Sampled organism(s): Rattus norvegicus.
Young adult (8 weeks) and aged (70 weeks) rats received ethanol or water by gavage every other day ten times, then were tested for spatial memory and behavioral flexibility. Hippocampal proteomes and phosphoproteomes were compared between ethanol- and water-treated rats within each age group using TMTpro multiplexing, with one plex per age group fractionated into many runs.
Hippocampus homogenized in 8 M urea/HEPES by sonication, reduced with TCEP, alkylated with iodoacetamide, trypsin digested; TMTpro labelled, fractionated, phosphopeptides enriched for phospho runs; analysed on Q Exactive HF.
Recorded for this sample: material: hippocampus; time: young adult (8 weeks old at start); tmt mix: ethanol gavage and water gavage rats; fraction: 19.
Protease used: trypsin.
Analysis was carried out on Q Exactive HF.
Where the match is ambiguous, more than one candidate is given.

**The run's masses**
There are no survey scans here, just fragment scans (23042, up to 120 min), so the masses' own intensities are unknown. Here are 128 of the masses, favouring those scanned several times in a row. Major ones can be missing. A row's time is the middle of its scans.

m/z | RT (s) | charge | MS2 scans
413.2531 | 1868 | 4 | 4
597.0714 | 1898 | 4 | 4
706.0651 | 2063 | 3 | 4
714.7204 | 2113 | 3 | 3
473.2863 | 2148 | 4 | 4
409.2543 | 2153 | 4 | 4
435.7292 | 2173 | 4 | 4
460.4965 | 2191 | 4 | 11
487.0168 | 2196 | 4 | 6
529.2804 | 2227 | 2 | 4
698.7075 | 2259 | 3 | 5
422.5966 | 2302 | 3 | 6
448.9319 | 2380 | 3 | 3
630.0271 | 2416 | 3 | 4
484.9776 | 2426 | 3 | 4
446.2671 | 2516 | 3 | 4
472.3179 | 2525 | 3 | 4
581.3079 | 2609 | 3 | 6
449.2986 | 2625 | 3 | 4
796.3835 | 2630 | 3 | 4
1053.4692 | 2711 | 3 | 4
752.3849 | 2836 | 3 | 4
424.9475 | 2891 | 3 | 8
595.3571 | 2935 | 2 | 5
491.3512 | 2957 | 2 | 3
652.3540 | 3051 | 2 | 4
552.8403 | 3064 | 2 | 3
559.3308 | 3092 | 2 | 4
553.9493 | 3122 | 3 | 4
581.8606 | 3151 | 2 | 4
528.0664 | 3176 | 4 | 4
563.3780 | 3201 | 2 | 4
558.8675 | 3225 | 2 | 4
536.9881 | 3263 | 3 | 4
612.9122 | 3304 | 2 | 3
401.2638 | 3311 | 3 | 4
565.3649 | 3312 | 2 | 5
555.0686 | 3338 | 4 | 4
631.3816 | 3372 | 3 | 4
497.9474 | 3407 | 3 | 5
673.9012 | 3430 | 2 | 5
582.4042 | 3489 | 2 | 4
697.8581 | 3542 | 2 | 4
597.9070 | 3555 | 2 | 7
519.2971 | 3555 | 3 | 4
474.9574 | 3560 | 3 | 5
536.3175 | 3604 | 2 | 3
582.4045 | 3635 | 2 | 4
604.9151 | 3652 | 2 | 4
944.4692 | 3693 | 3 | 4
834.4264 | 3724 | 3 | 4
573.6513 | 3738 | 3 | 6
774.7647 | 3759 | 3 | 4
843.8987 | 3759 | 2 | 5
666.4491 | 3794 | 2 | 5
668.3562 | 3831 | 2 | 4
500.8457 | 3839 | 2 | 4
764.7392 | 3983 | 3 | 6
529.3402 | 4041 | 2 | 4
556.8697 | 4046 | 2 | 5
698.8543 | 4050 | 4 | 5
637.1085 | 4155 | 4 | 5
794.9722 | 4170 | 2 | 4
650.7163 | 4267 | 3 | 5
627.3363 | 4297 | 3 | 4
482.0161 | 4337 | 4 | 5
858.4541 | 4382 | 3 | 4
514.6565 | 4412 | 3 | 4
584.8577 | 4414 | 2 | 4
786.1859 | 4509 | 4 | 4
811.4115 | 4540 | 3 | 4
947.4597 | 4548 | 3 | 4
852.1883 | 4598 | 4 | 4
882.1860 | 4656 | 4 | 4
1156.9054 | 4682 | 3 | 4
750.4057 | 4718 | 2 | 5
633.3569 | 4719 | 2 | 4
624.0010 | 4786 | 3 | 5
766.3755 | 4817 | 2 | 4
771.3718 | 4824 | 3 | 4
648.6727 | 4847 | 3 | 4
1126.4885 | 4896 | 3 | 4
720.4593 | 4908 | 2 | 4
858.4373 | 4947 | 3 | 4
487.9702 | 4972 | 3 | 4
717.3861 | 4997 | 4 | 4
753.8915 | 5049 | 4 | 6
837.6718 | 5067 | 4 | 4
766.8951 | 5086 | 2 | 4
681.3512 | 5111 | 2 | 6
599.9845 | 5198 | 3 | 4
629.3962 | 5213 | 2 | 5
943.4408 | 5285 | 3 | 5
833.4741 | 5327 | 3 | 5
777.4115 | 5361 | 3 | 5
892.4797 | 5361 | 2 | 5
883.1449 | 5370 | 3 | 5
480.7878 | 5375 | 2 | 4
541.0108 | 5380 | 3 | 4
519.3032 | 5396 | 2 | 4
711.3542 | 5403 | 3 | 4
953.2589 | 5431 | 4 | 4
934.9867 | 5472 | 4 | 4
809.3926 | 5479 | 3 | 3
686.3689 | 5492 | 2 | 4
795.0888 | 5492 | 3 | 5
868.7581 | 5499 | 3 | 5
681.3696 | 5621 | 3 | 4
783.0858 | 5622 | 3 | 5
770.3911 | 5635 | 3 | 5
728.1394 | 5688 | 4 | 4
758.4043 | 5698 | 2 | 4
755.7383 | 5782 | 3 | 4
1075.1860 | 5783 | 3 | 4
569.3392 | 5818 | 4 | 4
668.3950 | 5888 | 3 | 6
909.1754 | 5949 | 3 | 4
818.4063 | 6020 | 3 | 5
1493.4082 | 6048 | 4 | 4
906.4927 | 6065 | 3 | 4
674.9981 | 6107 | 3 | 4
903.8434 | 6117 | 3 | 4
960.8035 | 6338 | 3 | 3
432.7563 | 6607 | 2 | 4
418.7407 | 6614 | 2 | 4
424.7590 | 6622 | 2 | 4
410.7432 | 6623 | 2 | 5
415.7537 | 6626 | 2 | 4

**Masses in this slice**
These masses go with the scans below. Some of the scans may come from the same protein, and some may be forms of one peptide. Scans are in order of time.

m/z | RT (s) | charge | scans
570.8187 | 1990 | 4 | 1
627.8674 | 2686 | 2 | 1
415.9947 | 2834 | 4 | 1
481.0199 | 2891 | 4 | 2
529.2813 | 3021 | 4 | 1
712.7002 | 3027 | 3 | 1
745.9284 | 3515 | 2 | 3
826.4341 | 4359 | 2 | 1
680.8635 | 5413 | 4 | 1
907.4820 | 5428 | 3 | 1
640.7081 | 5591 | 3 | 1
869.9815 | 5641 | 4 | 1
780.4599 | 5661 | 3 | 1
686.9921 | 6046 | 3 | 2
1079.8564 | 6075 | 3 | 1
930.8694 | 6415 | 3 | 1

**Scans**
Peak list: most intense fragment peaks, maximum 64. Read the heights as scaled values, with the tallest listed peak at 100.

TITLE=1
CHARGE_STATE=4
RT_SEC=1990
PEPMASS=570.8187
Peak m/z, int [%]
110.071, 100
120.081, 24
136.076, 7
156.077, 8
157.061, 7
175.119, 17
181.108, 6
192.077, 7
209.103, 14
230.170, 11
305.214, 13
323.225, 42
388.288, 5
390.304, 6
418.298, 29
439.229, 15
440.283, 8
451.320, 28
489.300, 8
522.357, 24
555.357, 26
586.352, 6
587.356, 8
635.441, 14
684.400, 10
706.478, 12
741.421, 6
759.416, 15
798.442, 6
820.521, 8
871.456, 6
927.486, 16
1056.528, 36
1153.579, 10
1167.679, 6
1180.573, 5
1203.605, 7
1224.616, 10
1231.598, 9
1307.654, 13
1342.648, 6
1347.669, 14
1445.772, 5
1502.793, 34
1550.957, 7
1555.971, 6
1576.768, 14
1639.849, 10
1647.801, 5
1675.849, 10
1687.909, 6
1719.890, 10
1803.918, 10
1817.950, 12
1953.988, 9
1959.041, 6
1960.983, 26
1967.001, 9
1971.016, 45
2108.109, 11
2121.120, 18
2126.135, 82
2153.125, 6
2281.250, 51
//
Explained peaks:
mz,ion
175.119,y1 +R
759.416,y6
1445.772,y12-NH3
1167.679,b7-NH3
110.071,immonium H
136.076,immonium Y
305.214,cleaved tag
First choice: (tmtpro)-RLDERPIHAEPQYPVR, probability 60%
Source protein: Cadherin-2 (Cdh2, Q9Z1Y3), if the peptide is right

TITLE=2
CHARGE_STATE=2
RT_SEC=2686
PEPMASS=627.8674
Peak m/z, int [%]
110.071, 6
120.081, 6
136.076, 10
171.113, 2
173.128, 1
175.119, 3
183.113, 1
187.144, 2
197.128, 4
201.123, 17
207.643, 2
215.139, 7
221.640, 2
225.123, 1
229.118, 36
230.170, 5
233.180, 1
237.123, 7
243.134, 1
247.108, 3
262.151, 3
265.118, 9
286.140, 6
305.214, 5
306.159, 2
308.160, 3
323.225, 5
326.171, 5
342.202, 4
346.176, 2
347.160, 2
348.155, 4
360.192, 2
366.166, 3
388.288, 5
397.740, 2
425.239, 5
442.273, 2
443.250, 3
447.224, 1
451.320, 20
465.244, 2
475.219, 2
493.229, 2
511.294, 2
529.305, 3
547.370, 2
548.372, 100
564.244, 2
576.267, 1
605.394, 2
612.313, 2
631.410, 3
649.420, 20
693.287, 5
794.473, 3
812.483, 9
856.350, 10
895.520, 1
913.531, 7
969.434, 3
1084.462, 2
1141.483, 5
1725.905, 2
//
Explained peaks:
mz,ion
451.320,y1 +K(tmtpro)
548.372,y2 +P
649.420,y3 +T
812.483,y4 +Y
913.531,y5 +T
229.118,b2 +VE
342.202,b3 +I
443.250,b4 +T
631.410,y3-H2O
794.473,y4-H2O
397.740,y4-H2O++
895.520,y5-H2O
425.239,b4-H2O
201.123,a2
187.144,internal IT-CO
197.128,internal IT-H2O
215.139,internal IT
225.123,internal EI-H2O
237.123,internal TY-CO
243.134,internal EI
247.108,internal TY-H2O
265.118,internal TY
348.155,internal TYT-H2O
366.166,internal TYT
136.076,immonium Y
305.214,cleaved tag
First choice: VEITYTPK(tmtpro), probability 99%
Source protein: Isocitrate dehydrogenase [NADP] cytoplasmic (Idh1, P41562)

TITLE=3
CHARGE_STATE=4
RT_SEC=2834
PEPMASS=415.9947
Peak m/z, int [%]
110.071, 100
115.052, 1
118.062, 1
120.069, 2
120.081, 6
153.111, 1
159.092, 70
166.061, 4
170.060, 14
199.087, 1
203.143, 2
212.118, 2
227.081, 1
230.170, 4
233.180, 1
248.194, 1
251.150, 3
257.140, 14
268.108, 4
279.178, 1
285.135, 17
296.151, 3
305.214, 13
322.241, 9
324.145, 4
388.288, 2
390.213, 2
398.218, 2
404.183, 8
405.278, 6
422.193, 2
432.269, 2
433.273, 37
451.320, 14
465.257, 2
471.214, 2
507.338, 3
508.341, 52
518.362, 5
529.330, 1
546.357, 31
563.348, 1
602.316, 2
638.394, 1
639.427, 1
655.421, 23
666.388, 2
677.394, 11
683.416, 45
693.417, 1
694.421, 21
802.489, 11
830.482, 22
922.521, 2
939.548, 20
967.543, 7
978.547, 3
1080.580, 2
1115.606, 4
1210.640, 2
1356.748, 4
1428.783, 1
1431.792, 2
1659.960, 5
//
Explained peaks:
mz,ion
451.320,y1 +K(tmtpro)
508.341,y2 +G
694.421,y3 +W
978.547,y5 +FH
1115.606,y6 +H
433.273,b1 +(tmtpro)-Q
546.357,b2 +L
683.416,b3 +H
830.482,b4 +F
967.543,b5 +H
1210.640,b7 +WG
677.394,y3-NH3
529.330,b2-NH3
666.388,b3-NH3
405.278,a1
518.362,a2
655.421,a3
802.489,a4
939.548,a5
251.150,internal LH
257.140,internal HF-CO
285.135,internal HF
296.151,internal HW-CO
324.145,internal HW
398.218,internal LHF
422.193,internal HFH
471.214,internal FHW
110.071,immonium H
120.081,immonium F
159.092,immonium W
305.214,cleaved tag
First choice: (tmtpro)-QLHFHWGK(tmtpro), probability 99%
Source protein: Carbonic anhydrase (Car7, A0A8I6AD38)

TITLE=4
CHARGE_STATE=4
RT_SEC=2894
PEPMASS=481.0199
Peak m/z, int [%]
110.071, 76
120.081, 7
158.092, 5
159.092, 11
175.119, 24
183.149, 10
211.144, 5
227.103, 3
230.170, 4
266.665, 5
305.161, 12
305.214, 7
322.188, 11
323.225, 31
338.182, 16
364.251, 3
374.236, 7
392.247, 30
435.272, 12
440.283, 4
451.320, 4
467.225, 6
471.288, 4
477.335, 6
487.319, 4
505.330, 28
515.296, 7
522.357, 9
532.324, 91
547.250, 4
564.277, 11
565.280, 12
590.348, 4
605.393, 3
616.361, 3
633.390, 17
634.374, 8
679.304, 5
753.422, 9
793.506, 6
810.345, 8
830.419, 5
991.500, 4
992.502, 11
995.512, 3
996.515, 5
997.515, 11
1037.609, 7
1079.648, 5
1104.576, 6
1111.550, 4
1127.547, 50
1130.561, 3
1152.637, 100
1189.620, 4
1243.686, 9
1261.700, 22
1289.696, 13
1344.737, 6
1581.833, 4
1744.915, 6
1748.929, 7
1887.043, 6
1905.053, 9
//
Explained peaks: -
First choice: none found

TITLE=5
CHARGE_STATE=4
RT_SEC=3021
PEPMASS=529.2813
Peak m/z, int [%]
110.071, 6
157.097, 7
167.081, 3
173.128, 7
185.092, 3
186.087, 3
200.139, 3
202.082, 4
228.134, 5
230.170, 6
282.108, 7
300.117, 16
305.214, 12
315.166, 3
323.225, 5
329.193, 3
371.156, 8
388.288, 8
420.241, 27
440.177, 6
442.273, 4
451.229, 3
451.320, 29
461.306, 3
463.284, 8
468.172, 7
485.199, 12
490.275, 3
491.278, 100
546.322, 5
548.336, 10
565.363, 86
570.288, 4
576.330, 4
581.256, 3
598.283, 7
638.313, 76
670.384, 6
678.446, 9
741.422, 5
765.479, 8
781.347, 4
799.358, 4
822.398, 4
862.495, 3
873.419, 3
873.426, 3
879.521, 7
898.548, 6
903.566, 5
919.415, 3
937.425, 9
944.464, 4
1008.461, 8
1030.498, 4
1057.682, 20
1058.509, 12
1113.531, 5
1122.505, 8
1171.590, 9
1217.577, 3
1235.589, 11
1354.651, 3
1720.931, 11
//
Explained peaks:
mz,ion
451.320,y1 +K(tmtpro)
565.363,y2 +N
678.446,y3 +I
765.479,y4 +S
879.521,y5 +N
420.241,b1 +(tmtpro)-D
491.278,b2 +A
638.313,b3 +M(ox)
822.398,b5 +PS
937.425,b6 +D
1008.461,b7 +A
1122.505,b8 +N
1235.589,b9 +L
548.336,y2-NH3
862.495,y5-NH3
873.426,b6-CH4SO
919.415,b6-H2O
944.464,b7-CH4SO
1058.509,b8-CH4SO
1171.590,b9-CH4SO
1217.577,b9-H2O
463.284,a2
157.097,internal PS-CO
167.081,internal PS-H2O
185.092,internal PS
186.087,internal AN
200.139,internal NL-CO
202.082,internal NS
228.134,internal NL
282.108,internal PSD-H2O
300.117,internal PSD
315.166,internal LNS
371.156,internal PSDA
485.199,internal PSDAN
598.283,internal PSDANL
305.214,cleaved tag
First choice: (tmtpro)-DAM(ox)PSDANLNSINK(tmtpro), probability 99%
Source protein: Protein phosphatase 3 catalytic subunit alpha (Ppp3ca, P63329)

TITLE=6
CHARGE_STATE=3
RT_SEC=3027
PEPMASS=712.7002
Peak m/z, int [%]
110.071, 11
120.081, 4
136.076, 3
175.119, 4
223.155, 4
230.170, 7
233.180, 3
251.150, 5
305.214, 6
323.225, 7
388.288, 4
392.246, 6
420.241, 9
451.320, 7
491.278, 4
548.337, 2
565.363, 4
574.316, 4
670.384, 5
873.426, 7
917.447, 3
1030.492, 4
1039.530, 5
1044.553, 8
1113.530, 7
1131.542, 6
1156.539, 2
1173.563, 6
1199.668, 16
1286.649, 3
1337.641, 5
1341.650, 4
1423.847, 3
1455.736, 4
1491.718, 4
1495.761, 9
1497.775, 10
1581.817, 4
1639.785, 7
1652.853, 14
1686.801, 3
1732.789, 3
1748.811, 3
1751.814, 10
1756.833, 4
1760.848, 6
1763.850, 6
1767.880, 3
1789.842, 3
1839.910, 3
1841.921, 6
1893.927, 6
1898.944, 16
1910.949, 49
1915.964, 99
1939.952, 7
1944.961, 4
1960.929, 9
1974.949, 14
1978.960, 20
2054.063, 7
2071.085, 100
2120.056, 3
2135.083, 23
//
Explained peaks: -
First choice: no confident match

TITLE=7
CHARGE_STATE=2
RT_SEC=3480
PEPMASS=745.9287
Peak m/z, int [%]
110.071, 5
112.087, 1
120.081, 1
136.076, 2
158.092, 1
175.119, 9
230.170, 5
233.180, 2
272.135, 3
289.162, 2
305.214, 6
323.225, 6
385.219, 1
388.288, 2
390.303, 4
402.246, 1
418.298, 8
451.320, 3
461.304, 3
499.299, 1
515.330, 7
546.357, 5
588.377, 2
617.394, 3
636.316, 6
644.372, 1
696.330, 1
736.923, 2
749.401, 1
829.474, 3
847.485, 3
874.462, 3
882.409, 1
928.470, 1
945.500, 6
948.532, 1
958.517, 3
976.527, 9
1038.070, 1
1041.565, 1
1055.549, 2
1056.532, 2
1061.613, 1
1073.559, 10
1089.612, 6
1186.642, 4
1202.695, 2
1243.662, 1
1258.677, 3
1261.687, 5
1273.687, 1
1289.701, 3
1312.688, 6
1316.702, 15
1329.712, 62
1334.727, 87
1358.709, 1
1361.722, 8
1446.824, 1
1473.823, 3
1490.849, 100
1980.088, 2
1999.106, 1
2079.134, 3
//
Explained peaks:
mz,ion
175.119,y1 +R
289.162,y2 +N
402.246,y3 +I
515.330,y4 +L
644.372,y5 +E
874.462,y7 +ET
945.500,y8 +A
1073.559,y9 +Q
418.298,b1 +(tmtpro)-L
546.357,b2 +Q
617.394,b3 +A
847.485,b5 +ET
976.527,b6 +E
1089.612,b7 +L
1202.695,b8 +I
158.092,y1-NH3
272.135,y2-NH3
385.219,y3-NH3
928.470,y8-NH3
1055.549,y9-H2O
1056.532,y9-NH3
829.474,b5-H2O
958.517,b6-H2O
390.303,a1
948.532,a6
1061.613,a7
736.923,prec-H2O++
1490.849,prec
112.087,immonium R-NH3
305.214,cleaved tag
First choice: (tmtpro)-LQAETELINR, probability 99%
Source protein: Vav guanine nucleotide exchange factor 3 (Vav3, F1LWB1)

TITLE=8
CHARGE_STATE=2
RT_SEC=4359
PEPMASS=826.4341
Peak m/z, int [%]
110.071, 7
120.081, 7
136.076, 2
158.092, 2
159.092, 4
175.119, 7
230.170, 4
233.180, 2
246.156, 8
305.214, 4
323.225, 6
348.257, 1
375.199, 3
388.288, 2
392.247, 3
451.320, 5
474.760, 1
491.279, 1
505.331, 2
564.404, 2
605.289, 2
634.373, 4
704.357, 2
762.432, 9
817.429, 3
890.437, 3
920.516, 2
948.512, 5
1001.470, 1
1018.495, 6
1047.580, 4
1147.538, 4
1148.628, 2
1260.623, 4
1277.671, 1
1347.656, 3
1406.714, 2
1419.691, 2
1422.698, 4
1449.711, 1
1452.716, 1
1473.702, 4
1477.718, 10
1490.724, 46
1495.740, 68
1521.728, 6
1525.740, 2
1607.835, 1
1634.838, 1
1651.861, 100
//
Explained peaks:
mz,ion
175.119,y1 +R
246.156,y2 +A
375.199,y3 +E
605.289,y5 +TE
704.357,y6 +V
890.437,y7 +W
1018.495,y8 +Q
1147.538,y9 +E
1260.623,y10 +L
392.247,b1 +(tmtpro)-S
505.331,b2 +L
634.373,b3 +E
762.432,b4 +Q
948.512,b5 +W
1047.580,b6 +V
1148.628,b7 +T
1277.671,b8 +E
1406.714,b9 +E
158.092,y1-NH3
1001.470,y8-NH3
920.516,a5
817.429,prec-H2O++
1651.861,prec
159.092,immonium W
305.214,cleaved tag
First choice: (tmtpro)-SLEQWVTEEAR, probability 99%
Source protein: Cytochrome P450 2D4 (Cyp2d4, Q64680)

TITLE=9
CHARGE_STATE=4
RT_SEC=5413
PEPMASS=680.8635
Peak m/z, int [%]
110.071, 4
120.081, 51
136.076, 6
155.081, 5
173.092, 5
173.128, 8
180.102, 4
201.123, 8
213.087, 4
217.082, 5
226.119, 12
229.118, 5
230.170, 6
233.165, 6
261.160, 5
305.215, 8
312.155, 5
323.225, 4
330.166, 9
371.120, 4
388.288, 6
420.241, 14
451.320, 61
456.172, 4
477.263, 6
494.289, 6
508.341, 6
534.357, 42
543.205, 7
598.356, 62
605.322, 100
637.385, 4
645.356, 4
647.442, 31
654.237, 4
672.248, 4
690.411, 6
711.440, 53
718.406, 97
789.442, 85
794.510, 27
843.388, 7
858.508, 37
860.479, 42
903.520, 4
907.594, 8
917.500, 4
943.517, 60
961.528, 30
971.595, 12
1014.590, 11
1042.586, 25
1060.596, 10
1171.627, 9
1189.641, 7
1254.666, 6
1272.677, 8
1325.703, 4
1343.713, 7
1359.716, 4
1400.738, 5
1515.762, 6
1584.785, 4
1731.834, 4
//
Explained peaks:
mz,ion
451.320,y1 +K(tmtpro)
598.356,y2 +M(ox)
711.440,y3 +L
858.508,y4 +F
971.595,y5 +L
1359.716,y9
420.241,b1 +(tmtpro)-N(deam)
477.263,b2 +G
605.322,b3 +Q
718.406,b4 +L
789.442,b5 +A
860.479,b6 +A
961.528,b7 +T
1060.596,b8 +V
1189.641,b9 +E
534.357,y2-CH4SO
647.442,y3-CH4SO
794.510,y4-CH4SO
907.594,y5-CH4SO
943.517,b7-H2O
1042.586,b8-H2O
1171.627,b9-H2O
1272.677,b10-H2O
1343.713,b11-H2O
1400.738,b12-H2O
1515.762,b13-H2O
1731.834,b15-H2O
690.411,a4
155.081,internal AT-H2O
173.092,internal AT
173.128,internal TV-CO
201.123,internal TV
217.082,internal SE
229.118,internal VE
233.165,internal LF-CO
261.160,internal LF
312.155,internal TVE-H2O
330.166,internal TVE
120.081,immonium F
305.215,cleaved tag
First choice: (tmtpro)-N(deam)GQLAATVETAGDSELFLM(ox)K(tmtpro), probability 99%
Source protein: Fascin (Fscn1, P85845)

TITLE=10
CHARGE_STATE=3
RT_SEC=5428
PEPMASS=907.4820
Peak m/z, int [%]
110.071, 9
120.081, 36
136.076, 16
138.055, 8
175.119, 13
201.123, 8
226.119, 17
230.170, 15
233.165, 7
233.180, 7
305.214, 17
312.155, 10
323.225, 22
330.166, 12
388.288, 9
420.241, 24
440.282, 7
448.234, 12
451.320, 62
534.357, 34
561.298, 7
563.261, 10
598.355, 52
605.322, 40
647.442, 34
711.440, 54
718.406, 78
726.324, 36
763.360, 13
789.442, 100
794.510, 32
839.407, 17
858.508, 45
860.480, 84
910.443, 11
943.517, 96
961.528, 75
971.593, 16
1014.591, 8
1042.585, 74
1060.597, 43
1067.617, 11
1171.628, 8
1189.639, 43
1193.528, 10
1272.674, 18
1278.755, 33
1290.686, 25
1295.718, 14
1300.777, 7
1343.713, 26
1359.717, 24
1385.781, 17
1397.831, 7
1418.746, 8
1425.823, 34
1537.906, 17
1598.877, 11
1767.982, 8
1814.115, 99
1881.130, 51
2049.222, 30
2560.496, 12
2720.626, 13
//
The same neutral mass as scan 9, at another charge and at about the same time. Recurring here: scan 9's b8, b9, y1, y2, y3, y4, y5 and y9.
Explained peaks:
mz,ion
451.320,y1 +K(tmtpro)
598.355,y2 +M(ox)
711.440,y3 +L
858.508,y4 +F
971.593,y5 +L
1359.717,y9
420.241,b1 +(tmtpro)-N(deam)
605.322,b3 +GQ
718.406,b4 +L
789.442,b5 +A
860.480,b6 +A
961.528,b7 +T
1060.597,b8 +V
1189.639,b9 +E
1290.686,b10 +T
1418.746,b12 +AG
534.357,y2-CH4SO
647.442,y3-CH4SO
794.510,y4-CH4SO
1295.718,y9-CH4SO
943.517,b7-H2O
1042.585,b8-H2O
1171.628,b9-H2O
1272.674,b10-H2O
1343.713,b11-H2O
201.123,internal TV
312.155,internal TVE-H2O
330.166,internal TVE
120.081,immonium F
305.214,cleaved tag
First choice: (tmtpro)-N(deam)GQLAATVETAGDSELFLM(ox)K(tmtpro), probability 99%
Source protein: Fascin (Fscn1, P85845)

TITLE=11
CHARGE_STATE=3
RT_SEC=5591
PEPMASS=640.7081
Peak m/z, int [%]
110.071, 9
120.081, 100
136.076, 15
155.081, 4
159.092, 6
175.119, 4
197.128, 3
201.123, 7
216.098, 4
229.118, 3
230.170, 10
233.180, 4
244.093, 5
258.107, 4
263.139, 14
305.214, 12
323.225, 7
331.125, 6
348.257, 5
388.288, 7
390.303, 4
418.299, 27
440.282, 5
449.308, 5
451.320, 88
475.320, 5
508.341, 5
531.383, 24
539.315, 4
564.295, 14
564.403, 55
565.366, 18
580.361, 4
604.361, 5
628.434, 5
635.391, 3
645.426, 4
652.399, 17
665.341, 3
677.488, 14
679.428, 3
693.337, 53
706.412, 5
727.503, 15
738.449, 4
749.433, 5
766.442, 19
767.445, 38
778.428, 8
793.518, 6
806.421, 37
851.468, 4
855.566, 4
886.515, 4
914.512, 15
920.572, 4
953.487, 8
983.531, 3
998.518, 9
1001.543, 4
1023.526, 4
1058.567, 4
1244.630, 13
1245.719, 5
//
Explained peaks:
mz,ion
451.320,y1 +K(tmtpro)
564.403,y2 +L
677.488,y3 +L
920.572,y6 +GAD
418.299,b1 +(tmtpro)-L
565.366,b2 +F
652.399,b3 +S
766.442,b4 +N
390.303,a1
738.449,a4
201.123,internal DL-CO
216.098,internal SGA
229.118,internal DL
244.093,internal GAD
331.125,internal SGAD
120.081,immonium F
305.214,cleaved tag
First choice: (tmtpro)-LFSNFSGADLLK(tmtpro), probability 99%
Source protein: Upstream-binding protein 1 (Ubp1, A0A8I6GFC7)

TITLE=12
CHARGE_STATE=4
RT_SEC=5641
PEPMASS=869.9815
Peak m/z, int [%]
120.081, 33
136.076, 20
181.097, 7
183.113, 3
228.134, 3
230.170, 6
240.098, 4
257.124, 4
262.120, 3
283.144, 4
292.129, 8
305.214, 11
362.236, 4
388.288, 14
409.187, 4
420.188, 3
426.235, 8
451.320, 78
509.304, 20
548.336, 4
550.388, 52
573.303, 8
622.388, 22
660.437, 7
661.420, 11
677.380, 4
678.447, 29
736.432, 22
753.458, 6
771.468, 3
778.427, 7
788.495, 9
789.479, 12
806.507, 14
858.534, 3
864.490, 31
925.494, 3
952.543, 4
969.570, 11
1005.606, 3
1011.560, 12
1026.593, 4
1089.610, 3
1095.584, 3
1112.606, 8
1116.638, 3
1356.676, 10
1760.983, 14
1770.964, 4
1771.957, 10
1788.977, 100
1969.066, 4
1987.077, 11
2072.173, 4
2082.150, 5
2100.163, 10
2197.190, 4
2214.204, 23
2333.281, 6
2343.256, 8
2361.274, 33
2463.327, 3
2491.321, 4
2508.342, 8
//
Explained peaks:
mz,ion
451.320,y1 +K(tmtpro)
550.388,y2 +V
678.447,y3 +Q
806.507,y4 +Q
969.570,y5 +Y
1116.638,y6 +F
362.236,b1 +(tmtpro)-G
509.304,b2 +F
622.388,b3 +L
736.432,b4 +N
864.490,b5 +Q
1011.560,b6 +F
1112.606,b7 +T
1356.676,b9 +ED
1788.977,b10 +K(tmtpro)
1987.077,b12 +PT
2100.163,b13 +L
2214.204,b14 +N
2361.274,b15 +F
2508.342,b16 +F
660.437,y3-H2O
661.420,y3-NH3
788.495,y4-H2O
789.479,y4-NH3
952.543,y5-NH3
1095.584,b7-NH3
1770.964,b10-H2O
1771.957,b10-NH3
1969.066,b12-H2O
2082.150,b13-H2O
2197.190,b14-NH3
2343.256,b15-H2O
2491.321,b16-NH3
1760.983,a10
2072.173,a13
2333.281,a15
228.134,internal LN
257.124,internal QQ
262.120,internal NF
292.129,internal YQ
409.187,internal NFF
420.188,internal YQQ
426.235,internal PTLN
548.336,internal DK(tmtpro)
573.303,internal PTLNF
677.380,internal EDK(tmtpro)
778.427,internal TEDK(tmtpro)
120.081,immonium F
136.076,immonium Y
305.214,cleaved tag
First choice: (tmtpro)-GFLNQFTEDK(tmtpro)PTLNFFYQQVK(tmtpro), probability 99%
Source protein: Focal adhesion kinase 1 (Ptk2, O35346)

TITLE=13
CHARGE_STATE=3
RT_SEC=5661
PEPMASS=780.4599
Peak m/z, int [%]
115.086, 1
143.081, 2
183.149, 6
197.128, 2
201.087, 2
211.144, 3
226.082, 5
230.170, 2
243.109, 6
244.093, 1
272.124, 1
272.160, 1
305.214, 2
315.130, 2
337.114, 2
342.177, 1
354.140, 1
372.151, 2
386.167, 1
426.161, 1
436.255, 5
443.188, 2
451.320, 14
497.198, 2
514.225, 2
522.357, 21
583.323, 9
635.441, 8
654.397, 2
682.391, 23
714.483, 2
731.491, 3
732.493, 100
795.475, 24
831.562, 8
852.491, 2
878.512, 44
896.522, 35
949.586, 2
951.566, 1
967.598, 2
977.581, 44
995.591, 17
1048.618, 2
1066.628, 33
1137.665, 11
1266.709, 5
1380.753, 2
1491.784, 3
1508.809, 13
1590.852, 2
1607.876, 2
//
Explained peaks:
mz,ion
451.320,y1 +K(tmtpro)
522.357,y2 +A
635.441,y3 +L
732.493,y4 +P
831.562,y5 +V
436.255,b1 +(tmtpro)-M
583.323,b2 +F
682.391,b3 +V
795.475,b4 +L
896.522,b5 +T
995.591,b6 +V
1066.628,b7 +A
1137.665,b8 +A
1266.709,b9 +E
1380.753,b10 +N
1508.809,b11 +Q
1607.876,b12 +V
714.483,y4-H2O
878.512,b5-H2O
977.581,b6-H2O
1048.618,b7-H2O
1491.784,b11-NH3
1590.852,b12-NH3
654.397,a3
967.598,a6
115.086,internal AA-CO
143.081,internal AA
183.149,internal PL-CO
197.128,internal VP
201.087,internal AE
211.144,internal PL
226.082,internal EN-H2O
243.109,internal NQ
244.093,internal EN
272.124,internal AAE
272.160,internal TVA
315.130,internal AEN
342.177,internal NQV
354.140,internal ENQ-H2O
372.151,internal ENQ
386.167,internal AAEN
443.188,internal AENQ
305.214,cleaved tag
First choice: (tmtpro)-MFVLTVAAENQVPLAK(tmtpro), probability 99%
Source protein: Cadherin-2 (Cdh2, Q9Z1Y3)

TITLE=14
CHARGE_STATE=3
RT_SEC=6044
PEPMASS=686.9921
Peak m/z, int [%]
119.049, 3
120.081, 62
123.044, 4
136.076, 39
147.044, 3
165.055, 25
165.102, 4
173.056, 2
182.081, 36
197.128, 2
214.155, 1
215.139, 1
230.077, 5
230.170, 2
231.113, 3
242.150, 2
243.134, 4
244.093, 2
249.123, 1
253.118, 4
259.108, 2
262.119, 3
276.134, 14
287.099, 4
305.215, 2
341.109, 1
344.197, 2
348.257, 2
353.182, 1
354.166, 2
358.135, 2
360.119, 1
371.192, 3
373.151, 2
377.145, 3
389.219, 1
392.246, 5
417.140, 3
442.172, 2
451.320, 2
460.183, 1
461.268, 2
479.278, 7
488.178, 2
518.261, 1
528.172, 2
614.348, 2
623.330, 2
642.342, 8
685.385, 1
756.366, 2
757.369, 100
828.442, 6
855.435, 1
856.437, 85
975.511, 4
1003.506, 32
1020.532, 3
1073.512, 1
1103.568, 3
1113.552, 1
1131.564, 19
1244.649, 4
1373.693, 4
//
Explained peaks:
mz,ion
182.081,y1 +Y
253.118,y2 +A
392.246,b1 +(tmtpro)-S
479.278,b2 +S
642.342,b3 +Y
757.369,b4 +D
856.437,b5 +V
1003.506,b6 +F
1131.564,b7 +Q
1244.649,b8 +L
1373.693,b9 +E
461.268,b2-H2O
1113.552,b7-H2O
614.348,a3
828.442,a5
975.511,a6
1103.568,a7
173.056,internal DG
214.155,internal QL-CO
215.139,internal LE-CO
230.077,internal ND
242.150,internal QL
243.134,internal LE
244.093,internal DGA
262.119,internal FN
276.134,internal FQ
287.099,internal NDG
353.182,internal QLE-H2O
358.135,internal NDGA
371.192,internal QLE
377.145,internal FND
389.219,internal FQL
518.261,internal FQLE
120.081,immonium F
136.076,immonium Y
305.215,cleaved tag
First choice: (tmtpro)-SSYDVFQLEFNDGAY, probability 99%
Source protein: Fascin (Fscn1, P85845)

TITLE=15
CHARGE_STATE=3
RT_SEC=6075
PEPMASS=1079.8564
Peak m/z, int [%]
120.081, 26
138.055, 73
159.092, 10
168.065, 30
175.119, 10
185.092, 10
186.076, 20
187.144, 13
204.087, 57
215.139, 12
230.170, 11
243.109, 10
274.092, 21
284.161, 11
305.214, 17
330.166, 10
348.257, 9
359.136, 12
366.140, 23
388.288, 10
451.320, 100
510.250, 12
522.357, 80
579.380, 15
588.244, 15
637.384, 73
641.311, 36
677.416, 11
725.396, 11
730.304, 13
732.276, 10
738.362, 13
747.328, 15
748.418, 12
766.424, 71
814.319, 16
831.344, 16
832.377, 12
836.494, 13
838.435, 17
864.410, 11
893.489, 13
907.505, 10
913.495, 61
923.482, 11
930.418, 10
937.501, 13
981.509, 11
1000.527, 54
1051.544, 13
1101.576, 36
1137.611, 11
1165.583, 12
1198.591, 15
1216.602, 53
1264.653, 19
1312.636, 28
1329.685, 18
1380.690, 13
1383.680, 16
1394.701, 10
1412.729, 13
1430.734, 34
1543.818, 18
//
Explained peaks:
mz,ion
451.320,y1 +K(tmtpro)
522.357,y2 +A
637.384,y3 +D
766.424,y4 +E
913.495,y5 +F
1000.527,y6 +S
1101.576,y7 +T
1216.602,y8 +D
1329.685,y9 +L
1430.734,y10 +T
1543.818,y11 +I
864.410,b8
748.418,y4-H2O
1198.591,y8-H2O
1412.729,y10-H2O
185.092,b2-H2O
284.161,b3-H2O
747.328,b7-H2O
187.144,internal IT-CO
215.139,internal IT
243.109,internal QN
330.166,internal TLD
359.136,internal GWD
120.081,immonium F
159.092,immonium W
305.214,cleaved tag
First choice: TTVDNSFVGWDMQNVITLDTSFEDAK(tmtpro), probability 90%
Source protein: Glutamate receptor ionotropic, NMDA 2A (Grin2a, Q00959)

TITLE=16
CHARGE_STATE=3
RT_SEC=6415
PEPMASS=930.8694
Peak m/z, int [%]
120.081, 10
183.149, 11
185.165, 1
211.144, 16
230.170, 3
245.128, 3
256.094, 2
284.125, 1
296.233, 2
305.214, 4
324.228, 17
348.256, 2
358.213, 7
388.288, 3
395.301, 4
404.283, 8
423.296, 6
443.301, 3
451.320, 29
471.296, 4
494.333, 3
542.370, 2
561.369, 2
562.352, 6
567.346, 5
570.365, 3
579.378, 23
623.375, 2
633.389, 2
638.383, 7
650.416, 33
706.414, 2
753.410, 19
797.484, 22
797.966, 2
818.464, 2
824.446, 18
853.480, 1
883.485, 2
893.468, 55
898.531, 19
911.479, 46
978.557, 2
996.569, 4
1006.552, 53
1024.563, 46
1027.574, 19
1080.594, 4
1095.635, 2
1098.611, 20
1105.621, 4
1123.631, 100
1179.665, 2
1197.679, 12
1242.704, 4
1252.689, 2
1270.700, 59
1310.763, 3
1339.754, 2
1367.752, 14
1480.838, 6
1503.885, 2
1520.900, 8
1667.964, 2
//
Explained peaks:
mz,ion
451.320,y1 +K(tmtpro)
579.378,y2 +Q
650.416,y3 +A
797.484,y4 +F
898.531,y5 +T
1027.574,y6 +E
1098.611,y7 +A
1197.679,y8 +V
1310.763,y9 +L
1520.900,y11 +PL
1667.964,y12 +F
404.283,b1 +(tmtpro)-V
567.346,b2 +Y
638.383,b3 +A
753.410,b4 +D
824.446,b5 +A
911.479,b6 +S
1024.563,b7 +L
1123.631,b8 +V
1270.700,b9 +F
1367.752,b10 +P
1480.838,b11 +L
561.369,y2-H2O
562.352,y2-NH3
633.389,y3-NH3
1080.594,y7-H2O
1179.665,y8-H2O
1503.885,y11-NH3
893.468,b6-H2O
1006.552,b7-H2O
1105.621,b8-H2O
1252.689,b9-H2O
883.485,a6
996.569,a7
1095.635,a8
1242.704,a9
1339.754,a10
183.149,internal PL-CO
211.144,internal PL
245.128,internal FP
324.228,internal PLL
358.213,internal FPL
423.296,internal PLLV
471.296,internal FPLL
494.333,internal PLLVA
623.375,internal PLLVAE
120.081,immonium F
305.214,cleaved tag
First choice: (tmtpro)-VYADASLVFPLLVAETFAQK(tmtpro), probability 99%
Source protein: Deoxyhypusine synthase (Dhps, Q6AY53)

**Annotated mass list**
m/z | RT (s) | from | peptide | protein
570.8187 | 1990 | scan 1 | (tmtpro)-RLDERPIHAEPQYPVR (uncertain) | Cdh2, if the peptide is right
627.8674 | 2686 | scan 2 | VEITYTPK(tmtpro) | Idh1
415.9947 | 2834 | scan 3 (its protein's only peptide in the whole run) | (tmtpro)-QLHFHWGK(tmtpro) | Car7 (rests on one peptide)
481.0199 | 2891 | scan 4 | unlabelled | -
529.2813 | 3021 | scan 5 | (tmtpro)-DAM(ox)PSDANLNSINK(tmtpro) | Ppp3ca
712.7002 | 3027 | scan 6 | unlabelled | -
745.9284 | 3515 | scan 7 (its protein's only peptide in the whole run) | (tmtpro)-LQAETELINR | Vav3 (rests on one peptide)
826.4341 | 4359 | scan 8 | (tmtpro)-SLEQWVTEEAR | Cyp2d4
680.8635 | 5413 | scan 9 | (tmtpro)-N(deam)GQLAATVETAGDSELFLM(ox)K(tmtpro) | Fscn1
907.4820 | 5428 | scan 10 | (tmtpro)-N(deam)GQLAATVETAGDSELFLM(ox)K(tmtpro) | Fscn1
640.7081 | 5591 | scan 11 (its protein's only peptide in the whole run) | (tmtpro)-LFSNFSGADLLK(tmtpro) | Ubp1 (rests on one peptide)
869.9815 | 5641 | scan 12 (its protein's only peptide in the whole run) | (tmtpro)-GFLNQFTEDK(tmtpro)PTLNFFYQQVK(tmtpro) | Ptk2 (rests on one peptide)
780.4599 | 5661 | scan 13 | (tmtpro)-MFVLTVAAENQVPLAK(tmtpro) | Cdh2
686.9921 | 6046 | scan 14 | (tmtpro)-SSYDVFQLEFNDGAY | Fscn1
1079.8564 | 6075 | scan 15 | TTVDNSFVGWDMQNVITLDTSFEDAK(tmtpro) | Grin2a
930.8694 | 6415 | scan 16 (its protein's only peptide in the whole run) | (tmtpro)-VYADASLVFPLLVAETFAQK(tmtpro) | Dhps (rests on one peptide)

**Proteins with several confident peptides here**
- Scans 9, 10 and 14: 2 peptides of Fascin (Fscn1, P85845). These scans cover residues 360-379 and 409-423 of its 493 residues.